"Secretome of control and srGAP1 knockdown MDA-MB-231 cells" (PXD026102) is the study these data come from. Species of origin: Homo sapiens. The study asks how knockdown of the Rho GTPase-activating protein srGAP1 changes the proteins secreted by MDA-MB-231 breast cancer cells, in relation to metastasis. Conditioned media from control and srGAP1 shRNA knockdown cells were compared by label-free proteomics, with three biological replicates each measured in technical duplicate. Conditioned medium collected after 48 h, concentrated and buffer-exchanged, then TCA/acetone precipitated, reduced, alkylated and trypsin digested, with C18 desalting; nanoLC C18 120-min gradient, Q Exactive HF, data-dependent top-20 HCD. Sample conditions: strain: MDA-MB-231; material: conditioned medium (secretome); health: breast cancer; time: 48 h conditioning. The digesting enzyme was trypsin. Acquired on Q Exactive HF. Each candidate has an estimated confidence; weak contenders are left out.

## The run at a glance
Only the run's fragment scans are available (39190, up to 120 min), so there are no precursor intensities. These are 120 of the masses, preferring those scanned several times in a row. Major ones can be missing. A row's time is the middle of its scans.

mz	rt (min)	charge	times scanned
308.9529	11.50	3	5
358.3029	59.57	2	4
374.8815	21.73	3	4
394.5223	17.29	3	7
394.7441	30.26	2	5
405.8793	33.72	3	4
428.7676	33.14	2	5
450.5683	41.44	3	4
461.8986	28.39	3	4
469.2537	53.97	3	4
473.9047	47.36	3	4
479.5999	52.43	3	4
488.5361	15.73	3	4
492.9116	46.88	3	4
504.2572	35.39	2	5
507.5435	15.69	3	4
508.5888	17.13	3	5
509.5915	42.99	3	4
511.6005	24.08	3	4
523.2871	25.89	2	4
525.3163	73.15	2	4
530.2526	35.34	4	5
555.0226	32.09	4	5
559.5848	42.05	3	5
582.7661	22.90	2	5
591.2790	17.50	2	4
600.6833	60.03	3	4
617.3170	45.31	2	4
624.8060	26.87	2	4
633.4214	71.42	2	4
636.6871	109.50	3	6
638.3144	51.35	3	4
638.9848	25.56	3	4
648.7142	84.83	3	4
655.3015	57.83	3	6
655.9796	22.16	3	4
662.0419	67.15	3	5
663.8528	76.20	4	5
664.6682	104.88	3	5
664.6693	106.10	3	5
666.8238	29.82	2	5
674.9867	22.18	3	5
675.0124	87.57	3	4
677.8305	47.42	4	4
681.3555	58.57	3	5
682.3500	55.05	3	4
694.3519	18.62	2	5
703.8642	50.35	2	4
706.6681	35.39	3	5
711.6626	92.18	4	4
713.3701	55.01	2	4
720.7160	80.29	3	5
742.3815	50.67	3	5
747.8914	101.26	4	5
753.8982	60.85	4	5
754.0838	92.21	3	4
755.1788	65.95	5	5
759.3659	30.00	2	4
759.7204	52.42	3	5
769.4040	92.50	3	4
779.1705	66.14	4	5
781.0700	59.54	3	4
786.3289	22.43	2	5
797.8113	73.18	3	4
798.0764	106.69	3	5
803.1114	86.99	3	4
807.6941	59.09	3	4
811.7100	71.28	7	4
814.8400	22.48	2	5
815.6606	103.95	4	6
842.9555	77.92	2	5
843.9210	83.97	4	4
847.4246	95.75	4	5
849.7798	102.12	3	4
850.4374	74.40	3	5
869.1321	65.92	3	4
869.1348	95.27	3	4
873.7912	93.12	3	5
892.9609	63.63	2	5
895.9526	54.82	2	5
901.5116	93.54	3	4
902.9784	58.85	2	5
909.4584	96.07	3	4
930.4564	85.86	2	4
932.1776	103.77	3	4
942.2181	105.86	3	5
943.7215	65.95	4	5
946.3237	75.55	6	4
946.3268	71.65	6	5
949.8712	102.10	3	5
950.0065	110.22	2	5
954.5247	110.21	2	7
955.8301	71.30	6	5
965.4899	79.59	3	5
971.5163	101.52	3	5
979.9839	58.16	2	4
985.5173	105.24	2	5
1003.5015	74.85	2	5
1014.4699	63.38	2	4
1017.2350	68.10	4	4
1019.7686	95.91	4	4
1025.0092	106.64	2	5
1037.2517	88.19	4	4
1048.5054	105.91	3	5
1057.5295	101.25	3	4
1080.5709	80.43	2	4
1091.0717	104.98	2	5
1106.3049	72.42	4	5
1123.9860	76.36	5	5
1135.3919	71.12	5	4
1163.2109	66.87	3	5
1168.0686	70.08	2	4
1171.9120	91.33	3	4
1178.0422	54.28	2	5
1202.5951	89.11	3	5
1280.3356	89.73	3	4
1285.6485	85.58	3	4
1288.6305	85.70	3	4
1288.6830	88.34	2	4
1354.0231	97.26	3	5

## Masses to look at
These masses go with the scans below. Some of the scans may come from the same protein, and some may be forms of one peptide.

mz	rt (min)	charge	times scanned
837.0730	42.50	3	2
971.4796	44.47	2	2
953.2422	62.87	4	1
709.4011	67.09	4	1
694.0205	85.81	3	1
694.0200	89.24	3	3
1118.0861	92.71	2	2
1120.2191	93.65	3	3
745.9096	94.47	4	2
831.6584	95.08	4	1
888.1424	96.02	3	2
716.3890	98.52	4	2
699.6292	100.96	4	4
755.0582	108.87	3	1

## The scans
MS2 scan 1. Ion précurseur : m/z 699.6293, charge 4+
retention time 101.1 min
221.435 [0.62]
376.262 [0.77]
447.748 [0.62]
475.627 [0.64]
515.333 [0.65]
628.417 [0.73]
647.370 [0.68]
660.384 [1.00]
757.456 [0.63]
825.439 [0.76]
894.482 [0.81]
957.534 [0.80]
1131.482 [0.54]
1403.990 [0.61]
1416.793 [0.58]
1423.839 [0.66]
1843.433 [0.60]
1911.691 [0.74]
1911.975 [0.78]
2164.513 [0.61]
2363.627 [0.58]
Fragment assignments: 447.748 (b9^2) | 515.333 (y4) | 628.417 (y5) | 660.384 (b7) | 757.456 (y6) | 894.482 (b9) | 957.534 (y8) | 1416.793 (y13)
Peptide candidates: {"GHAAPILYAVWAEAGFLAEAELLNLR": 0.90}

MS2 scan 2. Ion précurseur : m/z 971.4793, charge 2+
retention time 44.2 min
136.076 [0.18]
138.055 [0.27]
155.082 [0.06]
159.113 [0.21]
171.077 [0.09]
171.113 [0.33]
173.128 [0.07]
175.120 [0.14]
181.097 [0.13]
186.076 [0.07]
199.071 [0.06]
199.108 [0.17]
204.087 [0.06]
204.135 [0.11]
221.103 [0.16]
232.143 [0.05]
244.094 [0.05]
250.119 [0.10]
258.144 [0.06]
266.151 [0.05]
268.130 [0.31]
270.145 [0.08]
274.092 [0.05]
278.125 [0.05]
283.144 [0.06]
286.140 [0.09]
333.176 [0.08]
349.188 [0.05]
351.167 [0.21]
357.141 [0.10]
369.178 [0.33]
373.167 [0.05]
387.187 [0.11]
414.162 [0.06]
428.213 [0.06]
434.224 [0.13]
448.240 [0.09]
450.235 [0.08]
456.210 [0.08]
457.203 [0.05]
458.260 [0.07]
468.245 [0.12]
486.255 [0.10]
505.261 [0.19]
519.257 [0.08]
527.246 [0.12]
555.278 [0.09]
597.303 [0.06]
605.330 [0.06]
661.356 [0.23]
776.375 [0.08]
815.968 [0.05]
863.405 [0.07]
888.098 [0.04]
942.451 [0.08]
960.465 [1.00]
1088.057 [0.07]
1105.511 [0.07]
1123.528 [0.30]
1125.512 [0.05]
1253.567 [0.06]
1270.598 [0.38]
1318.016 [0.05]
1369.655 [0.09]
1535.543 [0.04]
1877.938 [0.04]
Fragment assignments: 136.076 (immonium Y) | 159.113 (a2) | 171.113 (internal-VA) | 181.097 (internal-PT-H2O) | 199.108 (internal-PT) | 204.135 (y1) | 266.151 (b3-H2O) | 268.130 (internal-PTS-H2O) | 286.140 (internal-PTS) | 333.176 (y2) | 357.141 (internal-PSDG) | 387.187 (internal-PTST) | 434.224 (y3) | 456.210 (internal-PSDGV) | 486.255 (internal-PTSTV) | 505.261 (y4) | 527.246 (internal-PSDGVA) | 555.278 (b6-H2O) | 661.356 (y6) | 776.375 (y7) | 863.405 (y8) | 942.451 (y9-H2O) | 960.465 (y9) | 1105.511 (y10-H2O) | 1123.528 (y10) | 1253.567 (y11-NH3) | 1270.598 (y11) | 1369.655 (y12)
Peptide candidates: {"SVPTSTVFYPSDGVATEK[Carbamidomethyl]": 0.35, "SVPTSTVFYPSDGVATE[Carbamidomethyl]K": 0.35}
The site of the modification is ambiguous.

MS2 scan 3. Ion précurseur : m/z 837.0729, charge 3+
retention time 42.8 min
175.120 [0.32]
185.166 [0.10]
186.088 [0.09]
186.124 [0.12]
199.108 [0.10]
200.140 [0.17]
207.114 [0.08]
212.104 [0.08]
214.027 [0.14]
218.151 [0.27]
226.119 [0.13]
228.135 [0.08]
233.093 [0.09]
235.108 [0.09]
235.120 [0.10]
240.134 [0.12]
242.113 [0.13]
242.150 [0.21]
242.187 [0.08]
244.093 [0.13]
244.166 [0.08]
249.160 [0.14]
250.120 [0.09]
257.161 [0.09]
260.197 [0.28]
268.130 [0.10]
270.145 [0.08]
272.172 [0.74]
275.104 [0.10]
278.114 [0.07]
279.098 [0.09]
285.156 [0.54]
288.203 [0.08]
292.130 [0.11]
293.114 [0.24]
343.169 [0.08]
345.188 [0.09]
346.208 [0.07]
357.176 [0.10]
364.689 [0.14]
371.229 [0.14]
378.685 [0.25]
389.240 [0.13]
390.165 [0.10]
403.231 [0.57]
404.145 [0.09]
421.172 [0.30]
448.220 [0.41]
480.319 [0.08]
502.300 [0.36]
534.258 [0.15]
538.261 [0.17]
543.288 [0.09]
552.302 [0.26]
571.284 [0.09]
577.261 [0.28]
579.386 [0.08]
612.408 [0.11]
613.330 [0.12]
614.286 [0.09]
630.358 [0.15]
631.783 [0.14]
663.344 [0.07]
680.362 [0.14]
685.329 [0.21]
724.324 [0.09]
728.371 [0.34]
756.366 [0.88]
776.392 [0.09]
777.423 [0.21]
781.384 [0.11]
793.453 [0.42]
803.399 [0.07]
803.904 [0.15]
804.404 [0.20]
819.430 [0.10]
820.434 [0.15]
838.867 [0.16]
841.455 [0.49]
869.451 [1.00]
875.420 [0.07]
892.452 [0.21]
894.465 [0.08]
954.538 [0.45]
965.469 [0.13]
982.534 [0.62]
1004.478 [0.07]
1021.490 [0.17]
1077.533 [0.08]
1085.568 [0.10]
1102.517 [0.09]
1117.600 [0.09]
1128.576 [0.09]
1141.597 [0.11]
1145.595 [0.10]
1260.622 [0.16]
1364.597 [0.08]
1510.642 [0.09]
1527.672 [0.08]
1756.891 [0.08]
Fragment assignments: 200.140 (y2-H2O) | 218.151 (y2) | 285.156 (internal-QVG) | 343.169 (b6^2) | 345.188 (b3) | 346.208 (y3) | 378.685 (b7^2) | 403.231 (y4) | 502.300 (y5) | 543.288 (a5) | 571.284 (b5) | 613.330 (y6-NH3) | 630.358 (y6) | 685.329 (b6) | 728.371 (a7) | 756.366 (b7) | 777.423 (y7) | 841.455 (a8) | 869.451 (b8) | 875.420 (y8-NH3) | 892.452 (y8) | 954.538 (a9) | 982.534 (b9) | 1004.478 (y9-NH3) | 1021.490 (y9) | 1117.600 (a10) | 1128.576 (b10-NH3) | 1145.595 (b10) | 1260.622 (b11) | 1364.597 (y12) | 1510.642 (y13-NH3) | 1527.672 (y13)
Peptide candidates: {"TSRPENAIIYN[Deamidated]NNEDFQVGQAK": 0.85, "TSRPENAIIYNN[Deamidated]NEDFQVGQAK": 0.05, "TSRPENAIIYNNN[Deamidated]EDFQVGQAK": 0.05}
The site of the modification is ambiguous.

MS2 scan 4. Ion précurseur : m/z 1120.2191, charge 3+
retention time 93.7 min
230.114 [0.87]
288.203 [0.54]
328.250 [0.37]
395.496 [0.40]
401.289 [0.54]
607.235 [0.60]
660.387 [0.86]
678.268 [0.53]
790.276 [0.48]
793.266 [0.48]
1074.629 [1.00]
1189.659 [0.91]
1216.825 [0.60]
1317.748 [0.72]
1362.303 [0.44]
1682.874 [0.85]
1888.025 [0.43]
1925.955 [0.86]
Fragment assignments: 230.114 (b2) | 288.203 (y2) | 401.289 (y3) | 607.235 (b5) | 660.387 (y5) | 678.268 (b6) | 1074.629 (y9) | 1189.659 (y10) | 1317.748 (y11) | 1682.874 (y14) | 1925.955 (y16)
Peptide candidates: {"[Carbamidomethyl]-TAFDDAIAELDTLNEDSYKDSTLIMQLLR": 0.35}

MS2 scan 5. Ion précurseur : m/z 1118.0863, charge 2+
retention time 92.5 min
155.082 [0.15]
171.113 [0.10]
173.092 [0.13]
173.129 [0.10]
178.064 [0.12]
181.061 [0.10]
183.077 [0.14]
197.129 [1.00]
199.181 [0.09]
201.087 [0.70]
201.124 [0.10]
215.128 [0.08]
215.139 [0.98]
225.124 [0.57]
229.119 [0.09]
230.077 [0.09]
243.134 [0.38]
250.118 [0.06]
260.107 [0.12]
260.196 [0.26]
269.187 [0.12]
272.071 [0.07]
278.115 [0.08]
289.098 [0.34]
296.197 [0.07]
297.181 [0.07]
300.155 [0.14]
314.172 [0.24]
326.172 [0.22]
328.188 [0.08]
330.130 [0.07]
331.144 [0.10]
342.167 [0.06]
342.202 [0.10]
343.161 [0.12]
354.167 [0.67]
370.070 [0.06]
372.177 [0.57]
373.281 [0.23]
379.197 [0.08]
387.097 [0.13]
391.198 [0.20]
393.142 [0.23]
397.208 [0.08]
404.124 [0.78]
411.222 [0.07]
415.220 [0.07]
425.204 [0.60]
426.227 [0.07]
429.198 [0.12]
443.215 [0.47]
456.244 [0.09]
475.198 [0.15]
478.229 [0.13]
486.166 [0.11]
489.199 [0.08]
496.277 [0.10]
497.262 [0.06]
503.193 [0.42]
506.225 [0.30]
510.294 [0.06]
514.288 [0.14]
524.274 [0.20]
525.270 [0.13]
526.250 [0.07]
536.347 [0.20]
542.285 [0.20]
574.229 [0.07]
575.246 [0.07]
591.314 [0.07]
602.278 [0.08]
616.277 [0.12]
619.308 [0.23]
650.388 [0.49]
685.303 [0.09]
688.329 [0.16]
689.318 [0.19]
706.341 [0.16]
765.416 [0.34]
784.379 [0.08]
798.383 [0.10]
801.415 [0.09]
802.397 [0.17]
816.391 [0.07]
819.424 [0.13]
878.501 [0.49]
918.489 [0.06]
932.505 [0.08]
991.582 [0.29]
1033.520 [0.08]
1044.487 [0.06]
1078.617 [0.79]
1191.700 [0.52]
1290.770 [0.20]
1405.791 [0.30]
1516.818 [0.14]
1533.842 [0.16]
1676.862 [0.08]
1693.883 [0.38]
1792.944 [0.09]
Fragment assignments: 171.113 (internal-AV) | 173.092 (internal-EA-CO) | 173.129 (internal-LS-CO) | 183.077 (internal-EA-H2O) | 201.087 (internal-EA) | 201.124 (internal-LS) | 215.139 (a2) | 225.124 (b2-H2O) | 229.119 (internal-LD) | 230.077 (internal-DN) | 243.134 (b2) | 250.118 (internal-NY-CO) | 260.107 (internal-VC[Carbamidomethyl]) | 260.196 (y2) | 278.115 (internal-NY) | 289.098 (internal-C[Carbamidomethyl]Q) | 300.155 (internal-EAV) | 314.172 (internal-LEA) | 328.188 (internal-DVL) | 331.144 (internal-AVC[Carbamidomethyl]) | 342.202 (internal-LLD) | 343.161 (internal-QDV) | 354.167 (b3-H2O) | 372.177 (b3) | 373.281 (y3) | 391.198 (internal-NYL) | 393.142 (internal-DNY) | 404.124 (internal-C[Carbamidomethyl]QD) | 415.220 (a4) | 425.204 (b4-H2O) | 443.215 (b4) | 456.244 (internal-QDVL) | 503.193 (internal-VC[Carbamidomethyl]QD) | 506.225 (internal-LDNY) | 514.288 (a5) | 524.274 (b5-H2O) | 536.347 (y4) | 542.285 (b5) | 650.388 (y5) | 765.416 (y6) | 878.501 (y7) | 932.505 (y16^2) | 991.582 (y8) | 1078.617 (y9) | 1191.700 (y10) | 1290.770 (y11) | 1405.791 (y12) | 1516.818 (y13-NH3) | 1533.842 (y13) | 1676.862 (y14-NH3) | 1693.883 (y14) | 1792.944 (y15)
Peptide candidates: {"ELEAVC[Carbamidomethyl]QDVLSLLDNYLIK": 0.99}

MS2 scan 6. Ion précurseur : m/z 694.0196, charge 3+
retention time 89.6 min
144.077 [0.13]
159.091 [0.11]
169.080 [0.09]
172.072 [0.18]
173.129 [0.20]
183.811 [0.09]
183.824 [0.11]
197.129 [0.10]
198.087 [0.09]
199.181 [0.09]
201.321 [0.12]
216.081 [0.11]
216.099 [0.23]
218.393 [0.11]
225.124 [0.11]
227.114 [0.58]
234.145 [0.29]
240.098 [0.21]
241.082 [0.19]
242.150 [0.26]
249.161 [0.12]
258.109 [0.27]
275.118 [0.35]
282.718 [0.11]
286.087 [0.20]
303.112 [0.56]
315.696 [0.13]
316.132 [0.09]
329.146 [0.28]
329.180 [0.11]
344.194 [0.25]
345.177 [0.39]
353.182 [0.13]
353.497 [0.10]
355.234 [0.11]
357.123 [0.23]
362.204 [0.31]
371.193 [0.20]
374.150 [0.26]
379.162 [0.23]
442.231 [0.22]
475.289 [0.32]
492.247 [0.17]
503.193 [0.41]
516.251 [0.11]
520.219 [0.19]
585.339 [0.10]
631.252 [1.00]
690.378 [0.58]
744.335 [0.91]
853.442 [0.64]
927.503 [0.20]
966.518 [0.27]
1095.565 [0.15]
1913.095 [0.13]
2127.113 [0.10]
Fragment assignments: 144.077 (a1) | 172.072 (b1) | 198.087 (internal-SQ-H2O) | 216.099 (internal-SQ) | 234.145 (y2) | 240.098 (internal-EQ-H2O) | 242.150 (internal-QI) | 258.109 (internal-EQ) | 275.118 (a2) | 286.087 (b2-NH3) | 303.112 (b2) | 329.146 (internal-AEQ) | 329.180 (internal-SQI) | 344.194 (y3-H2O) | 345.177 (y3-NH3) | 353.182 (internal-EQI-H2O) | 355.234 (internal-QII) | 357.123 (b3-NH3) | 362.204 (y3) | 371.193 (internal-EQI) | 374.150 (b3) | 379.162 (internal-YSQ) | 442.231 (internal-AEQI) | 475.289 (y4) | 492.247 (internal-IYSQ) | 503.193 (b4) | 585.339 (y5-H2O) | 631.252 (b5) | 690.378 (y6) | 744.335 (b6) | 853.442 (y7) | 966.518 (y8) | 1095.565 (y9)
Peptide candidates: {"[Carbamidomethyl]-NMAEQIIQEIYSQIQSK": 0.90}

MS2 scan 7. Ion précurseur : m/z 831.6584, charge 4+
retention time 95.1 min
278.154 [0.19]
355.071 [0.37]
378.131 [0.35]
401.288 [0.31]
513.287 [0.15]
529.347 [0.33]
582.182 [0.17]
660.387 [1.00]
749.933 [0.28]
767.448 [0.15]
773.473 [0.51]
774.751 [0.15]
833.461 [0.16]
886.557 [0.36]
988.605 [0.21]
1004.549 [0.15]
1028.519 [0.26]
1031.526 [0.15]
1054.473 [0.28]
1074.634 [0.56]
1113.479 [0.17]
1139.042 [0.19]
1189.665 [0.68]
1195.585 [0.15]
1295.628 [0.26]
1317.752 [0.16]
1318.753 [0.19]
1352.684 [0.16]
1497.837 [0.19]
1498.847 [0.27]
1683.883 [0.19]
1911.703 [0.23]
Fragment assignments: 378.131 (internal-FDD) | 401.288 (y3) | 529.347 (y4) | 660.387 (y5) | 773.473 (y6) | 886.557 (y7) | 1074.634 (y9) | 1189.665 (y10) | 1295.628 (y22^2) | 1317.752 (y11) | 1318.753 (y11 isotope)
Peptide candidates: {"TAFDDAIAELDTLNEDSYKDSTLIMQLLR + a sodium ion in place of a proton (+21.982 Da) (site open)": 0.40}

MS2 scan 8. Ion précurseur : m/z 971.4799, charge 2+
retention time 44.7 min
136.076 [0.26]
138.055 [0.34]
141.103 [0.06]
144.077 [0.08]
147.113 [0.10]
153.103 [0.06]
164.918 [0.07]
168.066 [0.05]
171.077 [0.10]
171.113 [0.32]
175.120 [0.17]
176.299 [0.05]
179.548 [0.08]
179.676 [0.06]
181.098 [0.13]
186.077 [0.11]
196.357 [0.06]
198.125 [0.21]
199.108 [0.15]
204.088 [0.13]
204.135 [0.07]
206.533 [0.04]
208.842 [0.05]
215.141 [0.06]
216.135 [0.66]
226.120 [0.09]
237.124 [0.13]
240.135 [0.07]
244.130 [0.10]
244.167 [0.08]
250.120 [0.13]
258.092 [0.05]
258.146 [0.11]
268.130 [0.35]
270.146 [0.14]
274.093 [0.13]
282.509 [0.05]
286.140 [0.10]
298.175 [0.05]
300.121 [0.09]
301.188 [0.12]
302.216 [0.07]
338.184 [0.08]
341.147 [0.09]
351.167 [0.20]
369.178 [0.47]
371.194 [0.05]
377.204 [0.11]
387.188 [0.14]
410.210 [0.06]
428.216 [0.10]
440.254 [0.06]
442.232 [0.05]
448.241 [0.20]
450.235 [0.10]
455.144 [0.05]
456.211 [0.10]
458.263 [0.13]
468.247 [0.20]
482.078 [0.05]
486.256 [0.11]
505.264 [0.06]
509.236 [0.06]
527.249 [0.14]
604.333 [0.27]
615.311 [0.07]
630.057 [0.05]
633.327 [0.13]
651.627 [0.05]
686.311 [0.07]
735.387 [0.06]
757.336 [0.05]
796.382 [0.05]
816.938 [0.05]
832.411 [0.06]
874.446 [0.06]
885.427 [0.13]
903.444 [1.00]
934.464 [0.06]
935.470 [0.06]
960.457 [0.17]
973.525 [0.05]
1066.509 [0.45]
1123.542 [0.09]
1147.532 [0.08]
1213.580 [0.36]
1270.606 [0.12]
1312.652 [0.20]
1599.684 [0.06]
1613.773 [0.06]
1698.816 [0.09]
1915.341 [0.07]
Fragment assignments: none made
Peptide candidates: unknown

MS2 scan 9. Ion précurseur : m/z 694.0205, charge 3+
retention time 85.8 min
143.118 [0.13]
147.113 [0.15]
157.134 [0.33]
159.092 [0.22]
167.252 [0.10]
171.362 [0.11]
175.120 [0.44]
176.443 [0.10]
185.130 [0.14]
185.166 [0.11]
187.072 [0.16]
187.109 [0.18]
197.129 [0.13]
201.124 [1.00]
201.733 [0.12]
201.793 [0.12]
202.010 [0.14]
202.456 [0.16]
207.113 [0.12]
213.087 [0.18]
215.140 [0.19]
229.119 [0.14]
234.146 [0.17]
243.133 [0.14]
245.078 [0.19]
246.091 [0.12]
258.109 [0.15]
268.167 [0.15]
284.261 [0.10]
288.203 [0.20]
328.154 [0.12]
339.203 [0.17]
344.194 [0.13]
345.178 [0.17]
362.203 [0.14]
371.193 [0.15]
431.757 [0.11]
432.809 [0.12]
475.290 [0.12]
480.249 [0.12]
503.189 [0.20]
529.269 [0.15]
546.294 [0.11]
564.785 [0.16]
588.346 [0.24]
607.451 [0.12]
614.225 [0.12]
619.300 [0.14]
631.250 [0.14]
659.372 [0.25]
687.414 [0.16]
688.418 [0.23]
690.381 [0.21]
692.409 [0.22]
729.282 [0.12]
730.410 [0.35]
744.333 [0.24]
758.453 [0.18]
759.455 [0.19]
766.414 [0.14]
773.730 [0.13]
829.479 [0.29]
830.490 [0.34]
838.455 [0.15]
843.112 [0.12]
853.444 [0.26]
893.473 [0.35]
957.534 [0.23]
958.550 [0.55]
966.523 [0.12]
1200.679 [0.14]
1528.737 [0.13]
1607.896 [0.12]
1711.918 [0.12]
The same precursor as scan 6, but 4 min earlier. A modification may sit on another residue here, which would move the fragments between the two sites. The peaks in common include that scan's b5, b6, y2, y3, y4, y6, y7 and y8.
Fragment assignments: 147.113 (y1) | 234.146 (y2) | 246.091 (b2) | 344.194 (y3-H2O) | 345.178 (y3-NH3) | 362.203 (y3) | 475.290 (y4) | 503.189 (b4) | 614.225 (b5-NH3) | 631.250 (b5) | 690.381 (y6) | 744.333 (b6) | 853.444 (y7) | 966.523 (y8)
Peptide candidates: {"NMAE[Carbamidomethyl]QIIQEIYSQIQSK": 0.60, "[Carbamidomethyl]-NMAEQIIQEIYSQIQSK": 0.10}
The site of the modification is ambiguous.

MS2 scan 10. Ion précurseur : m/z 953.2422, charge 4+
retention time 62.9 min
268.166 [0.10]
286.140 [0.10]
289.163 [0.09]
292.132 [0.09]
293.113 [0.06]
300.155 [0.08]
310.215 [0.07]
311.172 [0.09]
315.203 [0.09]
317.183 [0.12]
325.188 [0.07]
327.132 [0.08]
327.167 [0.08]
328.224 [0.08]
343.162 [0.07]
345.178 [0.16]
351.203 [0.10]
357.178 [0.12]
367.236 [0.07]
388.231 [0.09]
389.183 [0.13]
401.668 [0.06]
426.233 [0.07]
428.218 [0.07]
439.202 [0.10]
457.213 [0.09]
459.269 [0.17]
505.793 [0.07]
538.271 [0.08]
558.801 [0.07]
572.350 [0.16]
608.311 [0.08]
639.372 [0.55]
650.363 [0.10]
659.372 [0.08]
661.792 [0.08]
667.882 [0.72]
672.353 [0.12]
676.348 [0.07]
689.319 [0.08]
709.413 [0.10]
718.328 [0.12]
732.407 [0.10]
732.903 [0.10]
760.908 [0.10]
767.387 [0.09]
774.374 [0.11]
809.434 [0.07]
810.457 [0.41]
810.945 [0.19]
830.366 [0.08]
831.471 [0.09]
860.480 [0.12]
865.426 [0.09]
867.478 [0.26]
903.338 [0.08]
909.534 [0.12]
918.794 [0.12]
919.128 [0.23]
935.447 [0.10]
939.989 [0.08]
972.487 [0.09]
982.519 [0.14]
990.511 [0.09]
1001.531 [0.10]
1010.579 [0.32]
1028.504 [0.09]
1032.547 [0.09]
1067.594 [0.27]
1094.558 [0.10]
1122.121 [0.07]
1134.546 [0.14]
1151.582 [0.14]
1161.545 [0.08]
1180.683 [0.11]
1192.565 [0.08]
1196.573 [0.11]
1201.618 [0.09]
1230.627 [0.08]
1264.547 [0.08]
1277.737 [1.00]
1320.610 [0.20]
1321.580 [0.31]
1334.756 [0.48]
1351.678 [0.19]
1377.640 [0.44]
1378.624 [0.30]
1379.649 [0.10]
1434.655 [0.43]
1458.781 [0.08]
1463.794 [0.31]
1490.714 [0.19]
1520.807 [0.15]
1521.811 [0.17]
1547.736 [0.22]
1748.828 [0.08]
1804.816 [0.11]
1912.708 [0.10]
Fragment assignments: 268.166 (internal-PGI) | 289.163 (y2) | 293.113 (internal-YE) | 300.155 (internal-IGE) | 310.215 (b3-H2O) | 328.224 (b3) | 343.162 (internal-VGE[Carbamidomethyl]) | 345.178 (internal-AVSS) | 357.178 (internal-EGGI) | 388.231 (y3) | 459.269 (y4) | 505.793 (y9^2) | 572.350 (y5) | 639.372 (y12^2) | 689.319 (b12^2) | 709.413 (y6) | 732.407 (y13^2) | 732.903 (y13^2 isotope) | 760.908 (y14^2) | 774.374 (b14^2) | 810.457 (y7) | 909.534 (y8) | 982.519 (y19^2) | 1001.531 (y29^3) | 1010.579 (y9) | 1067.594 (y21^2) | 1134.546 (b9) | 1180.683 (y11) | 1277.737 (y12) | 1320.610 (b11) | 1377.640 (b12) | 1463.794 (y13) | 1490.714 (b13) | 1520.807 (y14) | 1521.811 (y14 isotope) | 1547.736 (b14)
Peptide candidates: {"ILTVEDHYYEGGIGEAVSSAVVGE[Carbamidomethyl]PGITVTHLAVNR": 0.45, "ILTVEDH[Carbamidomethyl]YYEGGIGEAVSSAVVGEPGITVTHLAVNR": 0.10, "ILTVEDHYYE[Carbamidomethyl]GGIGEAVSSAVVGEPGITVTHLAVNR": 0.05}
The site of the modification is ambiguous.

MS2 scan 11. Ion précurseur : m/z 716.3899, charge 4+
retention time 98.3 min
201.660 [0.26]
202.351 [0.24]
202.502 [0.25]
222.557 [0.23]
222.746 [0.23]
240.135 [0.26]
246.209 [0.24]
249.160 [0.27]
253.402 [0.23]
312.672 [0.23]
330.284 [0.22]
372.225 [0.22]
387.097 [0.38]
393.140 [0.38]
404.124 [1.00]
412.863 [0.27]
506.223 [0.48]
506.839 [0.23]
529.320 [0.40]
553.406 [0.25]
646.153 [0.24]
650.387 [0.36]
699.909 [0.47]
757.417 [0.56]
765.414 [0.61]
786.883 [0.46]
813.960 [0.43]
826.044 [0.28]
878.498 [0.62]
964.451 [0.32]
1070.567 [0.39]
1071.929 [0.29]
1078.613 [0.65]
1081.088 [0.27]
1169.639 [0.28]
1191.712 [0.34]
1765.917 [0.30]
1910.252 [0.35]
Against scan 5, this peptide measures about 627.37 Da heavier. The peaks in common include scan 5's y5, y6, y7 and y9. Moved by the same mass: that scan's b4 to 1070.567 (b9 here), b5 to 1169.639 (b10 here).
Fragment assignments: 240.135 (b2-H2O) | 393.140 (internal-DNY) | 404.124 (internal-C[Carbamidomethyl]QD) | 506.223 (internal-LDNY) | 650.387 (y5) | 765.414 (y6) | 786.883 (b13^2) | 878.498 (y7) | 1070.567 (b9) | 1078.613 (y9) | 1169.639 (b10)
Peptide candidates: {"EKIEKELEAVC[Carbamidomethyl]QDVLSLLDNYLIK": 0.90}

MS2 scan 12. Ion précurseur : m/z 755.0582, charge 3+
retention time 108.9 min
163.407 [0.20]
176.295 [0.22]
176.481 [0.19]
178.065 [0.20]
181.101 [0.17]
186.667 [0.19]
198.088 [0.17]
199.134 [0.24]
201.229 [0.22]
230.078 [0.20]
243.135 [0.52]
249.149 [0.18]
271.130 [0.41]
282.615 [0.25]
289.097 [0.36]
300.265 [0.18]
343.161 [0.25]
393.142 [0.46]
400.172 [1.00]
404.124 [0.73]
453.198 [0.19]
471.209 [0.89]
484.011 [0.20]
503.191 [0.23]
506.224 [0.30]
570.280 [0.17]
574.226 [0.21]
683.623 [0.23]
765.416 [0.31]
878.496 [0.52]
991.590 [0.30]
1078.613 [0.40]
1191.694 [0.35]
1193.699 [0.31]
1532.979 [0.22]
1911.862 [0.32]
Compared with scan 5, the neutral mass is about 27.99 Da heavier. The peaks in common include scan 5's y6, y7, y8, y9 and y10. Moved by the same mass: that scan's b2 to 271.130, b3 to 400.172, b4 to 471.209, b5 to 570.280.
Fragment assignments: 230.078 (internal-DN) | 243.135 (a2) | 271.130 (b2) | 289.097 (internal-C[Carbamidomethyl]Q) | 343.161 (internal-QDV) | 393.142 (internal-DNY) | 400.172 (b3) | 404.124 (internal-C[Carbamidomethyl]QD) | 453.198 (b4-H2O) | 471.209 (b4) | 503.191 (internal-VC[Carbamidomethyl]QD) | 506.224 (internal-LDNY) | 570.280 (b5) | 765.416 (y6) | 878.496 (y7) | 991.590 (y8) | 1078.613 (y9) | 1191.694 (y10)
Peptide candidates: {"[Formyl]-ELEAVC[Carbamidomethyl]QDVLSLLDNYLIK": 0.90}

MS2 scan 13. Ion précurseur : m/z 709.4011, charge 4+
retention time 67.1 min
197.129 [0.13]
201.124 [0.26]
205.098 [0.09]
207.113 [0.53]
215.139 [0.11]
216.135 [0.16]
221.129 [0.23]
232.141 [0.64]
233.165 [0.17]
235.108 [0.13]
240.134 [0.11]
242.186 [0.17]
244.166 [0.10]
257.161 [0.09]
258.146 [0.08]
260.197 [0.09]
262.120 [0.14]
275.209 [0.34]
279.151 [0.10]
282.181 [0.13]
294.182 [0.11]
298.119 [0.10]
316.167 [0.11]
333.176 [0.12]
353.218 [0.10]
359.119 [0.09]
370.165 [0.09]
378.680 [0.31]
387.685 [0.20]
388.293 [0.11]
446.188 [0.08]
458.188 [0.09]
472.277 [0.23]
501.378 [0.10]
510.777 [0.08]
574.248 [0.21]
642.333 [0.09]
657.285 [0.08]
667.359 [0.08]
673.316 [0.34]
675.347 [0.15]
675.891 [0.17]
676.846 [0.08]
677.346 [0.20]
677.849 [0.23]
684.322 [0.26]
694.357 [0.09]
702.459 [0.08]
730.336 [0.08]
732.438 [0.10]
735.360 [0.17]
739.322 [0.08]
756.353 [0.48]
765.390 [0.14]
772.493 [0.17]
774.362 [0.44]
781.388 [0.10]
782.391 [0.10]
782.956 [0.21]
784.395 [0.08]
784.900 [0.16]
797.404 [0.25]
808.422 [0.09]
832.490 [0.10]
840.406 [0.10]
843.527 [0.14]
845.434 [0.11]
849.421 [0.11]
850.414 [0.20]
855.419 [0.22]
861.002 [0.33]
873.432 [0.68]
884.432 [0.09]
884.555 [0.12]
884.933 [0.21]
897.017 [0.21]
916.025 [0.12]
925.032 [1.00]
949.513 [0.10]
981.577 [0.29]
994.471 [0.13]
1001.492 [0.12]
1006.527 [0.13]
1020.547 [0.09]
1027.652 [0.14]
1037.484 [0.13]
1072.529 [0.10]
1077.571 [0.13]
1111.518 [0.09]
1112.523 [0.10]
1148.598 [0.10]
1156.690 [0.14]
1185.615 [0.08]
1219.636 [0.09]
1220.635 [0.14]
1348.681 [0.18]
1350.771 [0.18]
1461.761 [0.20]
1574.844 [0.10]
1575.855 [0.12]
Fragment assignments: 197.129 (internal-TL-H2O) | 201.124 (internal-VT) | 215.139 (internal-TL) | 216.135 (b2) | 240.134 (internal-GVT-H2O) | 242.186 (internal-LK) | 258.146 (internal-GVT) | 275.209 (y2) | 359.119 (internal-DDQ) | 378.680 (b7-H2O^2) | 387.685 (b7^2) | 388.293 (y3) | 446.188 (b4) | 458.188 (internal-DDQV) | 501.378 (y4) | 574.248 (b5) | 673.316 (b6) | 675.891 (y12^2) | 677.346 (b14-H2O^2) | 677.849 (b14-NH3^2) | 732.438 (y13^2) | 756.353 (b7-H2O) | 772.493 (y7) | 774.362 (b7) | 782.956 (y14^2) | 832.490 (y15^2) | 843.527 (y8) | 845.434 (a8) | 855.419 (b8-H2O) | 861.002 (y16^2) | 873.432 (b8) | 916.025 (y18-H2O^2) | 925.032 (y18^2) | 981.577 (y19^2) | 1027.652 (y10) | 1156.690 (y11) | 1350.771 (y12)
Peptide candidates: {"SKDDQVTVIGAGVTLH[Carbamidomethyl]EALAAAELLKK": 0.90}

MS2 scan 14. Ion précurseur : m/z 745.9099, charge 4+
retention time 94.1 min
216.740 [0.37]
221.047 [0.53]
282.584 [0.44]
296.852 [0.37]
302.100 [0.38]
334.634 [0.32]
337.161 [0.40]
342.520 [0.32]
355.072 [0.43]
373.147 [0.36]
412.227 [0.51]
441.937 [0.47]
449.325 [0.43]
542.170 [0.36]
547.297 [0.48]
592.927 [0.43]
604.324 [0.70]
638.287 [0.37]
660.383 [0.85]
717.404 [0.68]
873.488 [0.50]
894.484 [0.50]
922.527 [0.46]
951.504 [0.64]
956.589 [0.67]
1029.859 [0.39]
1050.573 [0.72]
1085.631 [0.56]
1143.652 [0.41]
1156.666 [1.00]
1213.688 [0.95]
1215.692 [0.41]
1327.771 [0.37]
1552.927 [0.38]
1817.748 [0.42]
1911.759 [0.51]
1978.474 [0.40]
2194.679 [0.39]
Fragment assignments: none made
Peptide candidates: none found

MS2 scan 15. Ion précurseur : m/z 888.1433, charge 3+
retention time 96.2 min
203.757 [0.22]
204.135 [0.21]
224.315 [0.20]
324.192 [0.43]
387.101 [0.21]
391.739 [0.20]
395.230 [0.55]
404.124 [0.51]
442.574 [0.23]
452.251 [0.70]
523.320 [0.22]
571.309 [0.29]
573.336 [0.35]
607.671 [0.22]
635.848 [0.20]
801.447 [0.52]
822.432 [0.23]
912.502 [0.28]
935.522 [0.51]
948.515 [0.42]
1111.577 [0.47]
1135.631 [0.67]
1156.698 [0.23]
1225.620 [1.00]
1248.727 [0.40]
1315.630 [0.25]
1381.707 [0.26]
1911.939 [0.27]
Fragment assignments: 204.135 (y1) | 404.124 (internal-C[Carbamidomethyl]QD) | 822.432 (y6) | 912.502 (b8) | 935.522 (y7) | 1135.631 (y9) | 1248.727 (y10) | 1315.630 (b11)
Peptide candidates: {"IEKELEAVC[Carbamidomethyl]QDVLSLLDNYLIK[Carbamidomethyl]": 0.25, "IEKELEAVC[Carbamidomethyl]QDVLSLLD[Carbamidomethyl]NYLIK": 0.15}
The site of the modification is ambiguous.

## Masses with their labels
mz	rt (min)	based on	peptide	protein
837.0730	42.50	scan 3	TSRPENAIIYN[Deamidated]NNEDFQVGQAK (site uncertain)	TKT
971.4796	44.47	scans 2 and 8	SVPTSTVFYPSDGVATEK[Carbamidomethyl] (only a guess)	TKT, if the peptide is right
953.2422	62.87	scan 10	ILTVEDHYYEGGIGEAVSSAVVGE[Carbamidomethyl]PGITVTHLAVNR (only a guess)	TKT, if the peptide is right
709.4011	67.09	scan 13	SKDDQVTVIGAGVTLH[Carbamidomethyl]EALAAAELLKK	TKT
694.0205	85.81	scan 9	NMAE[Carbamidomethyl]QIIQEIYSQIQSK (uncertain)	TKT, if the peptide is right
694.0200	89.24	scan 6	[Carbamidomethyl]-NMAEQIIQEIYSQIQSK	TKT
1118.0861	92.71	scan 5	ELEAVC[Carbamidomethyl]QDVLSLLDNYLIK	YWHAG
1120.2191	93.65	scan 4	[Carbamidomethyl]-TAFDDAIAELDTLNEDSYKDSTLIMQLLR (only a guess)	YWHAG, if the peptide is right
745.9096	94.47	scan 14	no label	-
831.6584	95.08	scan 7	TAFDDAIAELDTLNEDSYKDSTLIMQLLR and a sodium ion in place of a proton (+21.982 Da), position not fixed by the fragments (only a guess)	YWHAG, if the peptide is right
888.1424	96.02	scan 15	IEKELEAVC[Carbamidomethyl]QDVLSLLDNYLIK[Carbamidomethyl] (only a guess)	YWHAG, if the peptide is right
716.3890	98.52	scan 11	EKIEKELEAVC[Carbamidomethyl]QDVLSLLDNYLIK	YWHAG
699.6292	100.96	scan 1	GHAAPILYAVWAEAGFLAEAELLNLR	TKT
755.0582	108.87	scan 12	[Formyl]-ELEAVC[Carbamidomethyl]QDVLSLLDNYLIK	YWHAG

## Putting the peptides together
- Scans 1, 3, 6 and 13: 4 peptides of Transketolase (TKT, P29401). These scans cover residues 76-101, 265-281, 472-493 and 498-524 of its 623 residues. Scans 2, 9 and 10 may belong here too.
- Scans 5, 11 and 12: 2 peptides of 14-3-3 protein gamma (YWHAG, P61981). These scans cover residues 87-110 of its 247 residues. Scans 4, 7 and 15 may belong here too.